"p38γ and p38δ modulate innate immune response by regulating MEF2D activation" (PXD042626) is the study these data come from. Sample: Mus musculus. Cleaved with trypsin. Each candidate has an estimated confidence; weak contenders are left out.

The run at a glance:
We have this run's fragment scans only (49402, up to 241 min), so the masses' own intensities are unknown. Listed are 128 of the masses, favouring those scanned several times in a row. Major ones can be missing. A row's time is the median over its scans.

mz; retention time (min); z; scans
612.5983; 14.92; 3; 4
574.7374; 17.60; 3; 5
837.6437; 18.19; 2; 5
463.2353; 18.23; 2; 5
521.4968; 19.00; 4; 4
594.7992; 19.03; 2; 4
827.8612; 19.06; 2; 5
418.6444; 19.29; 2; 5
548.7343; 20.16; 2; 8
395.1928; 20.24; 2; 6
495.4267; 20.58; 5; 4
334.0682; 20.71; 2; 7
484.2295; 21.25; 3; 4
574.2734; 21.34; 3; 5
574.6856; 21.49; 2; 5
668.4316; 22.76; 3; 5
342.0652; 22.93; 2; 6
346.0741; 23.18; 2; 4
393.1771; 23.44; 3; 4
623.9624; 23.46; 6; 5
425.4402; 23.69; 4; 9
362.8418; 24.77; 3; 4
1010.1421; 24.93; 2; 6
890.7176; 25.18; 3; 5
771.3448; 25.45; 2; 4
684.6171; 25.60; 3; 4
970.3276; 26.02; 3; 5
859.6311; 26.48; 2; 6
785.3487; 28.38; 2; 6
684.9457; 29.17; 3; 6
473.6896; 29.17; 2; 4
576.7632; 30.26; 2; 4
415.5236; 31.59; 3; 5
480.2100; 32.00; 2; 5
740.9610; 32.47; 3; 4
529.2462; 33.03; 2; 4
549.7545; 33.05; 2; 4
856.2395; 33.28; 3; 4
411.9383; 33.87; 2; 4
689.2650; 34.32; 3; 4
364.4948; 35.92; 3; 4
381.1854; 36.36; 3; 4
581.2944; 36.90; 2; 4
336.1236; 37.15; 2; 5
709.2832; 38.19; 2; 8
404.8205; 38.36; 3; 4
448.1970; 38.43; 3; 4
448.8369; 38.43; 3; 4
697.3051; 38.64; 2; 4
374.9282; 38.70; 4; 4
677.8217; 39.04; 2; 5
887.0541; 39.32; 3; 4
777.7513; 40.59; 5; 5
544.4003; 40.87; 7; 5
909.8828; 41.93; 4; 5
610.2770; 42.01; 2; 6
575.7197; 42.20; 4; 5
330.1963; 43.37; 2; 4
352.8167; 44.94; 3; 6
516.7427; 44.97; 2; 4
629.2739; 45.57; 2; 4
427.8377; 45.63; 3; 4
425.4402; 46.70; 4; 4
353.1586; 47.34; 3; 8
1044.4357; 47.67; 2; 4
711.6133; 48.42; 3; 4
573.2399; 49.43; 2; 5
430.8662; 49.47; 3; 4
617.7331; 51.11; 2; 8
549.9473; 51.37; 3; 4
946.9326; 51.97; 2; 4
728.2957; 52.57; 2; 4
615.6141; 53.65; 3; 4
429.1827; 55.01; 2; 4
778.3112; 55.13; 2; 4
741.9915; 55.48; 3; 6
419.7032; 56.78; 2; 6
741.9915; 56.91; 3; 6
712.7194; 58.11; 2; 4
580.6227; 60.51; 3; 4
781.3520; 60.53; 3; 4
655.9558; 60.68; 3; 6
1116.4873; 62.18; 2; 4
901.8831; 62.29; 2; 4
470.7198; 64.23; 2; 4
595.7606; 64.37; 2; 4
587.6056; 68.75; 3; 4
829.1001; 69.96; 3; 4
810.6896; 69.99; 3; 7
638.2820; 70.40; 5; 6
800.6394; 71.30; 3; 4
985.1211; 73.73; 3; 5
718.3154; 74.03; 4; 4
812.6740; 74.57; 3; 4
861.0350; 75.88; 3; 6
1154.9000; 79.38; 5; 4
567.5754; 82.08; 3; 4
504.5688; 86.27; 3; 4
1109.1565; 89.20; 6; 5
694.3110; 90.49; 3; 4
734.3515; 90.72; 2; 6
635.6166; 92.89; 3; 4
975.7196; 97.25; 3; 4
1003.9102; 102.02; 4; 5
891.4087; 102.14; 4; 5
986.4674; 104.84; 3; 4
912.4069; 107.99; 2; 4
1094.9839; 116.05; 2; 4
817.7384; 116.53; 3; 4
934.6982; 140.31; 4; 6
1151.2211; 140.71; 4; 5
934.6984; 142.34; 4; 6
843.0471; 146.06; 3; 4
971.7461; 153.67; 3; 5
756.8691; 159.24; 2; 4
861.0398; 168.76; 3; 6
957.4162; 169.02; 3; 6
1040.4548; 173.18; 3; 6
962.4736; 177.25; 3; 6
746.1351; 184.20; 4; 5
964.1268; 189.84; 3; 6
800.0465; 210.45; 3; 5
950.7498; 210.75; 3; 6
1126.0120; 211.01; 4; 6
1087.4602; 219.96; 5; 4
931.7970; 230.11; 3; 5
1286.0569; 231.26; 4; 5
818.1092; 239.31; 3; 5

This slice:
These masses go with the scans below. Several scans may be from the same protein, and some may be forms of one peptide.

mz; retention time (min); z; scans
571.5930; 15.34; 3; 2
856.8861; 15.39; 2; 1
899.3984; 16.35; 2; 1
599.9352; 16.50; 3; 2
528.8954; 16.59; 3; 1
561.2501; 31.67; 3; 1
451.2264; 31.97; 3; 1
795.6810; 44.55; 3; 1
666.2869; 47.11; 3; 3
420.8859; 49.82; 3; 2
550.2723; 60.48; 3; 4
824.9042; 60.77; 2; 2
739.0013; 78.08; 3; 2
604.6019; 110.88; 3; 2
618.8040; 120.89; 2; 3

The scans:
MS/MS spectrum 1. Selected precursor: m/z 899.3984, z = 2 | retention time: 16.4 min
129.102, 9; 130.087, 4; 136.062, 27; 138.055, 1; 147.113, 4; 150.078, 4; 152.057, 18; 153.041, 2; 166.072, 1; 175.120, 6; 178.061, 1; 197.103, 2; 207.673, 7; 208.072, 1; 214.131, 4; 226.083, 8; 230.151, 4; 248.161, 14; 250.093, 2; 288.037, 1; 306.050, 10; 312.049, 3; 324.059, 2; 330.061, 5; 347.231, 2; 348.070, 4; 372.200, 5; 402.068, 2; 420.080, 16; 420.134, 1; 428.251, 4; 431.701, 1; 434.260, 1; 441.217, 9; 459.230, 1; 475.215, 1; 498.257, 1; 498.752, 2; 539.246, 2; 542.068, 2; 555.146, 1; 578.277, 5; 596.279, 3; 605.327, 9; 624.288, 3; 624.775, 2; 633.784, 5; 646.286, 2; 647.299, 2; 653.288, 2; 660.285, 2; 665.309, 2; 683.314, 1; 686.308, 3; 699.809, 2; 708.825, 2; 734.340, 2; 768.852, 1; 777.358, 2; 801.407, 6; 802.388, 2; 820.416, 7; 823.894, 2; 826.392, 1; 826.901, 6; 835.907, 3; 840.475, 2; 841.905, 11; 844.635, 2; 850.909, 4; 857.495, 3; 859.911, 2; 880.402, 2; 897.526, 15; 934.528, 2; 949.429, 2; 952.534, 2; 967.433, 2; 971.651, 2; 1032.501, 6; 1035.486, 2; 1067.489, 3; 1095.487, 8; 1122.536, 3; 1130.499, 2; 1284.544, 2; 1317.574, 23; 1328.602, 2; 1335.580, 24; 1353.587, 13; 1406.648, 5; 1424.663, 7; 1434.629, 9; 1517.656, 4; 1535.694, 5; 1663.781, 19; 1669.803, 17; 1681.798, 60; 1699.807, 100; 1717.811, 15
Interpreted peaks: 147.113 y1 | 248.161 y2 | 347.231 y3 | 434.260 y4 | 605.327 y7 | 820.416 y9 | 1122.536 y12 | 214.131 b2 | 372.200 b4 | 129.102 y1-H2O | 130.087 y1-NH3 | 230.151 y2-H2O | 1328.602 y14-H3PO4 | 197.103 b2-NH3 | 441.217 b5-H3PO4 | 578.277 b6-H3PO4 | 665.309 b7-H3PO4 | 880.402 b9-H3PO4 | 967.433 b10-H3PO4 | 1095.487 b11-H3PO4 | 633.784 b14-H3PO4++ | 1353.587 b15-H3PO4 | 777.358 b17-H3PO4++
Leading candidate: GRASS(ph)HSSQSQGGGSVTK
Estimated probability: 55%
Other possibilities: GRASSHSS(ph)QSQGGGSVTK (prob. 25%); GRASSHS(ph)SQSQGGGSVTK (prob. 15%)
Localization is not certain.
From: Prelamin-A/C (Lmna, P48678)

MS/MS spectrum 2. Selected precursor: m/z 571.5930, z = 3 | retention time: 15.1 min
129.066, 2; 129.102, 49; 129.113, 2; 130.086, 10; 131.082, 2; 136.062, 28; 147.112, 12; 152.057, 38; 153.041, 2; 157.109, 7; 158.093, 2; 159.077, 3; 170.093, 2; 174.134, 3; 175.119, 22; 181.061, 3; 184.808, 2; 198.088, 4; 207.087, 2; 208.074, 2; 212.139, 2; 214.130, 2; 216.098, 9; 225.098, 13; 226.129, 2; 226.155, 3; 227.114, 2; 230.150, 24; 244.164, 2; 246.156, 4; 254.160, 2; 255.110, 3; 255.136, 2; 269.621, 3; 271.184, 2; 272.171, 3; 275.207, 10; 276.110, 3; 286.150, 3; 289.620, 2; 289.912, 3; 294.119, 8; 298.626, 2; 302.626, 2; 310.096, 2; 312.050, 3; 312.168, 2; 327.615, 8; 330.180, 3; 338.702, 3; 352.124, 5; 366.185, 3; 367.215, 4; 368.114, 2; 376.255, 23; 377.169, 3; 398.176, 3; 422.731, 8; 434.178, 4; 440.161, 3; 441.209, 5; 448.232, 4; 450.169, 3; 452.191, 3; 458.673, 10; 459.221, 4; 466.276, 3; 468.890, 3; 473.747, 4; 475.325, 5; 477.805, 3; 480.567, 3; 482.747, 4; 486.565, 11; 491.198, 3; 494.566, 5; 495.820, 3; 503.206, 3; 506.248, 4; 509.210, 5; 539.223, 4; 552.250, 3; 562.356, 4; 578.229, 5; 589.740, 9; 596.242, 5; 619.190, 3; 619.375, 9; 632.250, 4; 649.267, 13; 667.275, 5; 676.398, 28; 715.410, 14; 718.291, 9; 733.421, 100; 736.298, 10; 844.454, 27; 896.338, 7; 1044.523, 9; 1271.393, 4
Interpreted peaks: 147.112 y1 | 275.207 y2 | 376.255 y3 | 475.325 y4 | 562.356 y5 | 619.375 y6 | 676.398 y7 | 338.702 y7++ | 733.421 y8 | 367.215 y8++ | 159.077 b2 | 129.102 y1-H2O | 130.086 y1-NH3 | 715.410 y8-H2O | 844.454 y9-NH3 | 422.731 y9-NH3++ | 452.191 b5-H3PO4 | 539.223 b6-H3PO4 | 619.190 b6-H2O | 310.096 b6-H2O++ | 667.275 b7-H3PO4 | 131.082 a2
Leading candidate: ASS(ph)HSSQSQGGGSVTKK
Estimated probability: 35%
Other possibilities: ASSHS(ph)SQSQGGGSVTKK (prob. 35%); ASSHSS(ph)QSQGGGSVTKK (prob. 20%)
Localization is not certain.
From: Prelamin-A/C (Lmna, P48678)

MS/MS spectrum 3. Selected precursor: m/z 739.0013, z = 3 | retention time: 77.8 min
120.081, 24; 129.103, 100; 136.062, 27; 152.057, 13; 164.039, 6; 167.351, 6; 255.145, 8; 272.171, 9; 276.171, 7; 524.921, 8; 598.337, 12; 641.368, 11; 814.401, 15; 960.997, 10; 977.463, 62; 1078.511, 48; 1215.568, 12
Interpreted peaks: 272.171 y2 | 814.401 y8 | 977.463 y9 | 1078.511 y10 | 1215.568 y11 | 276.171 b2 | 255.145 y2-NH3 | 120.081 imm F
Leading candidate: FKNES(ph)NSLHTYSESPAAPR
Estimated probability: 50%
Other possibilities: FKNESNS(ph)LHTYSESPAAPR (prob. 40%)
Localization is not certain.
From: C-type lectin domain family 4 member A (Clec4a, Q9QZ15)

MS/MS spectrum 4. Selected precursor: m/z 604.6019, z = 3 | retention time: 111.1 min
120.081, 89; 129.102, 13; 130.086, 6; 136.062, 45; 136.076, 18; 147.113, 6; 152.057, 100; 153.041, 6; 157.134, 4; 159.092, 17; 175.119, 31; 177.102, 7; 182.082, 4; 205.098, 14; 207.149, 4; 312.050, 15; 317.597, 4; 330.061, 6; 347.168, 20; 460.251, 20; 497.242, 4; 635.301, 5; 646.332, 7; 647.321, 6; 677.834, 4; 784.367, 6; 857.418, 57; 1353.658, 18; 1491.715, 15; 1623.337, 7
Interpreted peaks: 175.119 y1 | 347.168 y3 | 460.251 y4 | 646.332 y5 | 1353.658 y11 | 205.098 b2 | 177.102 a2 | 120.081 imm F | 159.092 imm W
Leading candidate: FGSS(ph)PQRDPNWIGDR
Estimated probability: 75%
Other possibilities: FGS(ph)SPQRDPNWIGDR (prob. 20%)
Localization is not certain.
From: Protein CASC3 (Casc3, Q8K3W3)

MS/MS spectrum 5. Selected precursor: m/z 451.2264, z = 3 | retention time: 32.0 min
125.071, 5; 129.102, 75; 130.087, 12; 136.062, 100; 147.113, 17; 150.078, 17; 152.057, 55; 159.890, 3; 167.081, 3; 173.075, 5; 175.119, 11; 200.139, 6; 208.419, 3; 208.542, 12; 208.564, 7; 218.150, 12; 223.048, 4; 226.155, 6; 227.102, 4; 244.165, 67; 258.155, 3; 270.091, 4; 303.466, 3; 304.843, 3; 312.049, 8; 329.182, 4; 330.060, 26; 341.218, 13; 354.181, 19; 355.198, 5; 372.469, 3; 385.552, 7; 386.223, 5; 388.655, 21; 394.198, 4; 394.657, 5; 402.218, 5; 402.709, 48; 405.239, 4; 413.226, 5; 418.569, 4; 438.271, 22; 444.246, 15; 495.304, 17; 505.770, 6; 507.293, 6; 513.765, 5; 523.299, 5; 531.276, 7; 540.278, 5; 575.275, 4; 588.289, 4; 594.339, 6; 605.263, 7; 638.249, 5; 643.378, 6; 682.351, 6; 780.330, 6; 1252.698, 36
Interpreted peaks: 147.113 y1 | 244.165 y2 | 444.246 y4 | 643.378 y6 | 386.223 y8++ | 638.249 b6 | 780.330 b8 | 129.102 y1-H2O | 130.087 y1-NH3 | 226.155 y2-H2O | 355.198 y3-H2O | 513.765 y11-H3PO4++ | 540.278 b6-H3PO4 | 682.351 b8-H3PO4 | 505.770 b11-H3PO4++ | 418.569 p-H3PO4+++ | 329.182 internal KAE
Leading candidate: KVS(ph)ADGAAKAEPK
Estimated probability: 99%
Other possibilities: nothing close
From: Non-histone chromosomal protein HMG-14 (Hmgn1, P18608)

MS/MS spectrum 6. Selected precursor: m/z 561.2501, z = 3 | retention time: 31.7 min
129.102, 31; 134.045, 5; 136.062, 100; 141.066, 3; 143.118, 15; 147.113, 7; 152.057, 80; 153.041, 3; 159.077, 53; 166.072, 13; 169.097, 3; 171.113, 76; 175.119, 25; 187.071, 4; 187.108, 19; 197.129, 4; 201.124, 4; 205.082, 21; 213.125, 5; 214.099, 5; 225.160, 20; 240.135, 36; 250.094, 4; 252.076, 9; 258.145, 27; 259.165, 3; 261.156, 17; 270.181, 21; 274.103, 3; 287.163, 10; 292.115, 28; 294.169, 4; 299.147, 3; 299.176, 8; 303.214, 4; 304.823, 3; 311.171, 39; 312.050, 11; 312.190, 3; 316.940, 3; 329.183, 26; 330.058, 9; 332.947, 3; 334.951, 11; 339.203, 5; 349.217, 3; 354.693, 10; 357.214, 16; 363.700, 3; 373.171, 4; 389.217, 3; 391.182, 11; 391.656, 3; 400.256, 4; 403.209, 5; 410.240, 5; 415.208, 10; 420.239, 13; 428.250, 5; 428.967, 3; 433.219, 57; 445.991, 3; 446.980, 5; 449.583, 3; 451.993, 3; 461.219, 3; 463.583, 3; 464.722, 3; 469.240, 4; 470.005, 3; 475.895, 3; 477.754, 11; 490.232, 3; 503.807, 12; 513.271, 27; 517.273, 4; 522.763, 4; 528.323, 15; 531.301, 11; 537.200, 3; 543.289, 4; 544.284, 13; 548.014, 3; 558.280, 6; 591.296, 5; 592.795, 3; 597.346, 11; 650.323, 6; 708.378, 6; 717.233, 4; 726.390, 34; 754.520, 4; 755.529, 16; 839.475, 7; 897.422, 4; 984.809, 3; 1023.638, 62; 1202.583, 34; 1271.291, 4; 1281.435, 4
Interpreted peaks: 175.119 y1 | 287.163 y5++ | 522.763 y9++ | 558.280 y10++ | 1202.583 y11 | 650.323 y12++ | 159.077 b2 | 464.722 y8-NH3++ | 592.795 y11-H2O++ | 141.066 b2-H2O
Leading candidate: ASGS(ph)PSAVQEDGRGQR
Estimated probability: 85%
Other possibilities: AS(ph)GSPSAVQEDGRGQR (prob. 5%)
Localization is not certain.
From: Natural killer cell receptor 2B4 (Cd244, Q07763)

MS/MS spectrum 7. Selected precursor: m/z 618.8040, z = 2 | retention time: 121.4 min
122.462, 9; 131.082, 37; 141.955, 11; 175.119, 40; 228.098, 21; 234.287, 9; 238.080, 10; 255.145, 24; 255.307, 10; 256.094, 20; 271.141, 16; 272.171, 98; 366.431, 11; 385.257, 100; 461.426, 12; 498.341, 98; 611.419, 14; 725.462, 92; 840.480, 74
Interpreted peaks: 175.119 y1 | 272.171 y2 | 385.257 y3 | 498.341 y4 | 611.419 y5 | 725.462 y6 | 840.480 y7 | 255.145 y2-NH3 | 228.098 b3-H3PO4 | 131.082 a2
Leading candidate: SAS(ph)ADNLILPR
Estimated probability: 75%
Other possibilities: S(ph)ASADNLILPR (prob. 20%)
Localization is not certain.
From: Cyclin-Y (Ccny, Q8BGU5)

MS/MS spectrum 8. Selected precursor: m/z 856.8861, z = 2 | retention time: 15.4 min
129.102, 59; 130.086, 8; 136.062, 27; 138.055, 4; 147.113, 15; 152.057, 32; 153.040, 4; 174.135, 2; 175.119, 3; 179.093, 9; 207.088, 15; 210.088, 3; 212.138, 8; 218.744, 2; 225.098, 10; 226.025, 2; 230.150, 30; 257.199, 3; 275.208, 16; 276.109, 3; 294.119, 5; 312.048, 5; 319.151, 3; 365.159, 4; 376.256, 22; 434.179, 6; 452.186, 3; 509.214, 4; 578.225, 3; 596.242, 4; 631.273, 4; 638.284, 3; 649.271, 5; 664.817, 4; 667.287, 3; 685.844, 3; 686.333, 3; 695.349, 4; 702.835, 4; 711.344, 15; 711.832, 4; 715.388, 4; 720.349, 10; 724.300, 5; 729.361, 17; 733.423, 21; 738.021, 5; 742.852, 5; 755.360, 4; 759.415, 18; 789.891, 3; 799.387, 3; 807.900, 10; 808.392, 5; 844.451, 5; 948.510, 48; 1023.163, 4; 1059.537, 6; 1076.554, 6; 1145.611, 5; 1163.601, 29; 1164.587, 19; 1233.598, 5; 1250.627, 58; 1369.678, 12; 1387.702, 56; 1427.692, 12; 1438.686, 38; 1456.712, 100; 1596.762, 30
Interpreted peaks: 147.113 y1 | 275.208 y2 | 376.256 y3 | 733.423 y8 | 948.510 y10 | 1076.554 y11 | 1163.601 y12 | 1250.627 y13 | 1387.702 y14 | 129.102 y1-H2O | 130.086 y1-NH3 | 257.199 y2-H2O | 844.451 y9-NH3 | 1059.537 y11-NH3 | 1145.611 y12-H2O | 1233.598 y13-NH3 | 1369.678 y14-H2O | 685.844 y14-NH3++ | 1456.712 y15-H2O | 729.361 y15-NH3++ | 365.159 b4-H3PO4 | 452.186 b5-H3PO4 | 667.287 b7-H3PO4 | 807.900 p-H3PO4++ | 207.088 internal SH-H2O | 212.138 internal TK-H2O | 225.098 internal SH | 230.150 internal TK
Leading candidate: AS(ph)SHSSQSQGGGSVTKK
Estimated probability: 60%
Other possibilities: ASS(ph)HSSQSQGGGSVTKK (prob. 35%)
Localization is not certain.
From: Prelamin-A/C (Lmna, P48678)

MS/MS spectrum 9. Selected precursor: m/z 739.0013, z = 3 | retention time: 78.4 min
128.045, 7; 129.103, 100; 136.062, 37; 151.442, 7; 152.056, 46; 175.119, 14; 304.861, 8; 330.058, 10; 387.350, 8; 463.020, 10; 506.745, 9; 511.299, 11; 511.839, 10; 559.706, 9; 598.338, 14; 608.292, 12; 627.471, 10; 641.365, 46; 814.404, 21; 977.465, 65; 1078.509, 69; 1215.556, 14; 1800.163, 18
Interpreted peaks: 175.119 y1 | 511.299 y5 | 598.338 y6 | 814.404 y8 | 977.465 y9 | 1078.509 y10 | 1215.556 y11 | 608.292 y11++
Leading candidate: FKNES(ph)NSLHTYSESPAAPR
Estimated probability: 55%
Other possibilities: FKNESNS(ph)LHTYSESPAAPR (prob. 30%)
Localization is not certain.
From: C-type lectin domain family 4 member A (Clec4a, Q9QZ15)

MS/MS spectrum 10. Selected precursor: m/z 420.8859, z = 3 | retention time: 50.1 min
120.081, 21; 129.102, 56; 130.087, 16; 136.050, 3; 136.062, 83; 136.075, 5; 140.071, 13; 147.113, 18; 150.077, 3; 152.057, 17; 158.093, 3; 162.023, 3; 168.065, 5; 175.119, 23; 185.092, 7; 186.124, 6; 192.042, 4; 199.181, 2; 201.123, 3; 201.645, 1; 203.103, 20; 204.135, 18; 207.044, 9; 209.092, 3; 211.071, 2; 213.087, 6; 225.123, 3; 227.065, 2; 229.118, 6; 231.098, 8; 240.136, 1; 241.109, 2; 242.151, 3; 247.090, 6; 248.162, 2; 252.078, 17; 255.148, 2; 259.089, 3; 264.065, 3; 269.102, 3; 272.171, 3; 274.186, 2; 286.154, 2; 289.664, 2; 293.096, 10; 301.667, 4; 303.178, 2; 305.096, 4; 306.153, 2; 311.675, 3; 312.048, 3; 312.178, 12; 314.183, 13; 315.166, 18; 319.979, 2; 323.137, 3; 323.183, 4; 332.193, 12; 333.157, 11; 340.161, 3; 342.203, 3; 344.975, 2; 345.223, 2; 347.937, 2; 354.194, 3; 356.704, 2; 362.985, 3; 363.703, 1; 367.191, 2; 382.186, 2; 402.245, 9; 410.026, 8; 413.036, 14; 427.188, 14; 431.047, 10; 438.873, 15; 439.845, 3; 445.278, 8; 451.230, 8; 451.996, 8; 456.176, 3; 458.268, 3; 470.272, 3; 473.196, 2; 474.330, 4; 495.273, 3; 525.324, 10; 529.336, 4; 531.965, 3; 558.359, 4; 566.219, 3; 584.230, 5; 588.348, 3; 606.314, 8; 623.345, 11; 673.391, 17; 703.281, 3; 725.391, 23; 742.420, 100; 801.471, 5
Interpreted peaks: 147.113 y1 | 204.135 y2 | 332.193 y3 | 445.278 y4 | 558.359 y5 | 673.391 y6 | 458.268 y8++ | 231.098 b2 | 703.281 b6 | 129.102 y1-H2O | 130.087 y1-NH3 | 186.124 y2-H2O | 314.183 y3-H2O | 315.166 y3-NH3 | 213.087 b2-H2O | 203.103 a2
Leading candidate: TEDNKDLIQGK
Estimated probability: 99%
Other possibilities: nothing close
From: Protein disulfide-isomerase A3 (Pdia3, P27773)

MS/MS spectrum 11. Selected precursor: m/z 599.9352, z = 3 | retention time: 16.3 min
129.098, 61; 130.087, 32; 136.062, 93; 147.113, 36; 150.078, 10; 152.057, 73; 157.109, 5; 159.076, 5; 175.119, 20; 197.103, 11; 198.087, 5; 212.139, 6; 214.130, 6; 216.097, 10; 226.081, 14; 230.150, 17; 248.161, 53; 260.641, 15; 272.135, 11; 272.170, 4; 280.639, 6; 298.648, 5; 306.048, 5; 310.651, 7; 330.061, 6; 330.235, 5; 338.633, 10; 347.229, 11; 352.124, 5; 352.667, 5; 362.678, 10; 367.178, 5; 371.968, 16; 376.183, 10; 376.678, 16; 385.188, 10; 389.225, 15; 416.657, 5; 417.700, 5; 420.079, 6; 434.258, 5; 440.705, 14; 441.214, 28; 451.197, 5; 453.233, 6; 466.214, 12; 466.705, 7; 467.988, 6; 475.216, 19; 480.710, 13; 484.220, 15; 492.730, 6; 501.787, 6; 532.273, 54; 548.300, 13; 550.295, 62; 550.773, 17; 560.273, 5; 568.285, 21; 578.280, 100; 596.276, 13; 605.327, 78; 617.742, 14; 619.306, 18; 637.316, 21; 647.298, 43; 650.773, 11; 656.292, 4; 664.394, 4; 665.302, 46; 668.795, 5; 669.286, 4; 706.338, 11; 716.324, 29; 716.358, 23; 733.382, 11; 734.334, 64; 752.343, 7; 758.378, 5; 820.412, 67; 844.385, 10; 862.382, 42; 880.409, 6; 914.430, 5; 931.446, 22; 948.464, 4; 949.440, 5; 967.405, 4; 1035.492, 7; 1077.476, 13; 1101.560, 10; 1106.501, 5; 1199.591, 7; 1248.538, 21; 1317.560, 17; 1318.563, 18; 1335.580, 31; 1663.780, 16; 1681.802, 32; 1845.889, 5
Interpreted peaks: 147.113 y1 | 248.161 y2 | 347.229 y3 | 434.258 y4 | 548.300 y6 | 605.327 y7 | 733.382 y8 | 820.412 y9 | 948.464 y10 | 1035.492 y11 | 214.130 b2 | 338.633 b6++ | 130.087 y1-NH3 | 230.150 y2-H2O | 716.358 y8-NH3 | 931.446 y10-NH3 | 862.382 y17-NH3++ | 197.103 b2-NH3 | 441.214 b5-H3PO4 | 578.280 b6-H3PO4 | 665.302 b7-H3PO4 | 752.343 b8-H3PO4 | 376.678 b8-H3PO4++ | 416.657 b8-H2O++ | 880.409 b9-H3PO4 | 440.705 b9-H3PO4++ | 484.220 b10-H3PO4++
Leading candidate: GRASS(ph)HSSQSQGGGSVTK
Estimated probability: 35%
Other possibilities: GRAS(ph)SHSSQSQGGGSVTK (prob. 35%); GRASSHS(ph)SQSQGGGSVTK (prob. 20%)
Localization is not certain.
From: Prelamin-A/C (Lmna, P48678)

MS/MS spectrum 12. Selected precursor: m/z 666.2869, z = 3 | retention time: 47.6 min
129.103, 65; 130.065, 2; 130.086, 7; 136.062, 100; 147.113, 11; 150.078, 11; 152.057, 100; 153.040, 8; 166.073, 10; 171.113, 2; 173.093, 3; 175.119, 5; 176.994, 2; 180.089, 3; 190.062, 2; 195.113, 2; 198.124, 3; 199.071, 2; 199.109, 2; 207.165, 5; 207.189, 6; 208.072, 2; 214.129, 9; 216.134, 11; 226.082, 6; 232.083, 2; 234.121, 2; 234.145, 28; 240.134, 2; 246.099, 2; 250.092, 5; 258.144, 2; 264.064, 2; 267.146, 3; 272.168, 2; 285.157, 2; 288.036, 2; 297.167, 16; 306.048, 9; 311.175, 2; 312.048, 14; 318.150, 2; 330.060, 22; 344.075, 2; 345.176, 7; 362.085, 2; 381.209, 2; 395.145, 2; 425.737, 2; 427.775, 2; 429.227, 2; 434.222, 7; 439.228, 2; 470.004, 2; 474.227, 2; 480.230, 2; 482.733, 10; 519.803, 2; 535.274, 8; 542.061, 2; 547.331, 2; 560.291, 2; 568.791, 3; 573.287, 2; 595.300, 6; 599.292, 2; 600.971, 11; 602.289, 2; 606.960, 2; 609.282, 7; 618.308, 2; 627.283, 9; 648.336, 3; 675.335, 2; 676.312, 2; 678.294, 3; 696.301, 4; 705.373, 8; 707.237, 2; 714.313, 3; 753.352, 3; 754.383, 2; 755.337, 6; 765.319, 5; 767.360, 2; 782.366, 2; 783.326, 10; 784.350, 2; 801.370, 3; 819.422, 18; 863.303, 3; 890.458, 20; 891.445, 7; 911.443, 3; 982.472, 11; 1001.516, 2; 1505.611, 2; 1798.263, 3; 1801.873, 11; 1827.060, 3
Interpreted peaks: 147.113 y1 | 234.145 y2 | 434.222 y4 | 535.274 y5 | 705.373 y7 | 819.422 y8 | 890.458 y9 | 214.129 b2 | 395.145 b3 | 129.103 y1-H2O | 130.086 y1-NH3 | 216.134 y2-H2O | 345.176 y3-H2O | 173.093 y3-H2O++ | 1001.516 y10-NH3 | 297.167 b3-H3PO4 | 627.283 b7-H3PO4 | 707.237 b7-H2O | 714.313 b8-H3PO4 | 285.157 internal NGL
Leading candidate: RGT(ph)GGSESS(ph)KANGLTAESK
Estimated probability: 40%
Other possibilities: RGTGGS(ph)ESS(ph)KANGLTAESK (prob. 40%); RGTGGSES(ph)S(ph)KANGLTAESK (prob. 15%)
Localization is not certain.
From: SUN domain-containing protein 2 (Sun2, Q8BJS4)

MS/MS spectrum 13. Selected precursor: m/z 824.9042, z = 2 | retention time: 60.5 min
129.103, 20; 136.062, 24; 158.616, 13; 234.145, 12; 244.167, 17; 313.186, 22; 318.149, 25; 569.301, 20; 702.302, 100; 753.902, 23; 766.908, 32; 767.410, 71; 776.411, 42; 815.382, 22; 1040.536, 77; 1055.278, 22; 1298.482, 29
Interpreted peaks: 244.167 y2 | 702.302 b6 | 815.382 b7 | 1040.536 b9 | 569.301 b10++ | 129.103 y1-H2O | 313.186 y3-H3PO4
Leading candidate: ERTEADLPKPTS(ph)PK
Estimated probability: 70%
Other possibilities: ERTEADLPKPT(ph)SPK (prob. 20%)
Localization is not certain.
From: SH3 domain-binding protein 1 (Sh3bp1, P55194)

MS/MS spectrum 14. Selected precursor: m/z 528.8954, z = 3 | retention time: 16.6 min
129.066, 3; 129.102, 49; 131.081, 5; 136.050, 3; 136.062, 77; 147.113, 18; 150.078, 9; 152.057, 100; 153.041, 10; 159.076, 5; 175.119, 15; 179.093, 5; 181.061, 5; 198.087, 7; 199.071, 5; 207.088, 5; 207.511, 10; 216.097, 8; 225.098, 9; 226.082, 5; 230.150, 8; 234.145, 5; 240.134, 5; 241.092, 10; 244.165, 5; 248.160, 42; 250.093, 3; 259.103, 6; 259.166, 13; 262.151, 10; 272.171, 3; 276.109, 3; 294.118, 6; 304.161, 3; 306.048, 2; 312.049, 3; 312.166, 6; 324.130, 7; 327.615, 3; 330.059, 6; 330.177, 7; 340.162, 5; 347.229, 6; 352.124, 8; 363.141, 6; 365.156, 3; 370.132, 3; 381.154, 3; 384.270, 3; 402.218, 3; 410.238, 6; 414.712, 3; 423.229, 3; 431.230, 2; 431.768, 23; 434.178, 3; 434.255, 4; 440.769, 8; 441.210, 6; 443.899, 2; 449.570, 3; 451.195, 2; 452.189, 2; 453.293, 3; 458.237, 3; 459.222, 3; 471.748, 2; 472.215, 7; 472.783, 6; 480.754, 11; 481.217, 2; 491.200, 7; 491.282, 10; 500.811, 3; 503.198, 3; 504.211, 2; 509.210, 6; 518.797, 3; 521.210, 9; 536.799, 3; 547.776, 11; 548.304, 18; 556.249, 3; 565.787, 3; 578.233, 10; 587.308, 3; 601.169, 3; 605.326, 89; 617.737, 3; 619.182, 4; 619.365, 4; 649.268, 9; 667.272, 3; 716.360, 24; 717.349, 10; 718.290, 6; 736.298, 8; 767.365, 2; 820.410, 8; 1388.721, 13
Interpreted peaks: 147.113 y1 | 248.160 y2 | 347.229 y3 | 491.282 y5 | 548.304 y6 | 605.326 y7 | 820.410 y9 | 159.076 b2 | 129.102 y1-H2O | 230.150 y2-H2O | 716.360 y8-NH3 | 365.156 b4-H2O | 452.189 b5-H3PO4 | 619.182 b6-H2O | 131.081 a2 | 259.103 internal GGGS
Leading candidate: ASSHS(ph)SQSQGGGSVTK
Estimated probability: 35%
Other possibilities: ASS(ph)HSSQSQGGGSVTK (prob. 30%); ASSHSS(ph)QSQGGGSVTK (prob. 30%); AS(ph)SHSSQSQGGGSVTK (prob. 5%)
Localization is not certain.
From: Prelamin-A/C (Lmna, P48678)

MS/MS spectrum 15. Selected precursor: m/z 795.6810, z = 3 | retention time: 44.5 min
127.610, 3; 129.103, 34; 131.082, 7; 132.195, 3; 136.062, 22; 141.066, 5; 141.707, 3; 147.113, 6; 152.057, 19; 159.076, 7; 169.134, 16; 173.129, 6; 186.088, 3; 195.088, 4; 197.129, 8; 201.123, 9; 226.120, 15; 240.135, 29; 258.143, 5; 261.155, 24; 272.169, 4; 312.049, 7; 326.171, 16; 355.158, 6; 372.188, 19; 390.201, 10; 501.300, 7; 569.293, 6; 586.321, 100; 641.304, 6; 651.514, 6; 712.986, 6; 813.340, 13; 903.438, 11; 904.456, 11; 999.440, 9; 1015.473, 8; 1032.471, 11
Interpreted peaks: 147.113 y1 | 261.155 y2 | 131.082 y2++ | 390.201 y3 | 586.321 y5 | 903.438 y8 | 1032.471 y9 | 159.076 b2 | 258.143 b3 | 129.103 y1-H2O | 372.188 y3-H2O | 569.293 y5-NH3 | 1015.473 y9-NH3 | 141.066 b2-H2O | 240.135 b3-H2O | 169.134 internal PV-CO | 173.129 internal TV-CO | 186.088 internal GQ | 197.129 internal PV | 201.123 internal TV | 326.171 internal EPV
Leading candidate: GTVTGERQS(ph)GDGQESTEPVENK
Estimated probability: 70%
Other possibilities: GTVT(ph)GERQSGDGQESTEPVENK (prob. 15%)
Localization is not certain.
From: Protein CASC3 (Casc3, Q8K3W3)

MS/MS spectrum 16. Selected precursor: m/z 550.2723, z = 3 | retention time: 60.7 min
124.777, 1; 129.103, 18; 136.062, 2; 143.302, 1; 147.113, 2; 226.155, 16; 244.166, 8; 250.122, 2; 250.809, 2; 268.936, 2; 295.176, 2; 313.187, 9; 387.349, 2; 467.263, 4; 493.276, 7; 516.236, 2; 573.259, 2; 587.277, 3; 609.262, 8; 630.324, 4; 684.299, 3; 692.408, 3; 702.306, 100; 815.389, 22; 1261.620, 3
Interpreted peaks: 147.113 y1 | 244.166 y2 | 609.262 y5 | 516.236 b4 | 587.277 b5 | 702.306 b6 | 815.389 b7 | 129.103 y1-H2O | 226.155 y2-H2O | 313.187 y3-H3PO4 | 684.299 b6-H2O
Leading candidate: ERTEADLPKPTS(ph)PK
Estimated probability: 95%
Other possibilities: nothing close
From: SH3 domain-binding protein 1 (Sh3bp1, P55194)

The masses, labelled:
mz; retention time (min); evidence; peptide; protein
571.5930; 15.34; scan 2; ASS(ph)HSSQSQGGGSVTKK (site uncertain); Lmna
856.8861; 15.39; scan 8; AS(ph)SHSSQSQGGGSVTKK (site uncertain); Lmna
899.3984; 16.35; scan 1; GRASS(ph)HSSQSQGGGSVTK (site uncertain); Lmna
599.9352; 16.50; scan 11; GRASS(ph)HSSQSQGGGSVTK (site uncertain); Lmna
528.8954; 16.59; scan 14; ASSHS(ph)SQSQGGGSVTK (site uncertain); Lmna
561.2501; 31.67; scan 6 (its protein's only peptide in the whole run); ASGS(ph)PSAVQEDGRGQR (site uncertain); Cd244 (rests on one peptide)
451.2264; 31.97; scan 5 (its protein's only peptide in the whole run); KVS(ph)ADGAAKAEPK; Hmgn1 (rests on one peptide)
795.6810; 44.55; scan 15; GTVTGERQS(ph)GDGQESTEPVENK (site uncertain); Casc3
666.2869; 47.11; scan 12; RGT(ph)GGSESS(ph)KANGLTAESK (site uncertain); Sun2
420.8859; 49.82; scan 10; TEDNKDLIQGK; Pdia3
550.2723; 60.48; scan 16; ERTEADLPKPTS(ph)PK; Sh3bp1
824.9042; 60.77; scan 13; ERTEADLPKPTS(ph)PK (site uncertain); Sh3bp1
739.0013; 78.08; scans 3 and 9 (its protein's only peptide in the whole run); FKNES(ph)NSLHTYSESPAAPR (site uncertain); Clec4a (rests on one peptide)
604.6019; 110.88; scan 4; FGSS(ph)PQRDPNWIGDR (site uncertain); Casc3
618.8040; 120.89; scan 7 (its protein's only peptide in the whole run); SAS(ph)ADNLILPR (site uncertain); Ccny (rests on one peptide)

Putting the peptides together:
- Scans 1, 2, 8, 11 and 14: 3 peptides of Prelamin-A/C (Lmna, P48678). These scans cover residues 400-418 of its 665 residues.
- Scans 4 and 15: 2 peptides of Protein CASC3 (Casc3, Q8K3W3). These scans cover residues 137-158 and 260-274 of its 698 residues.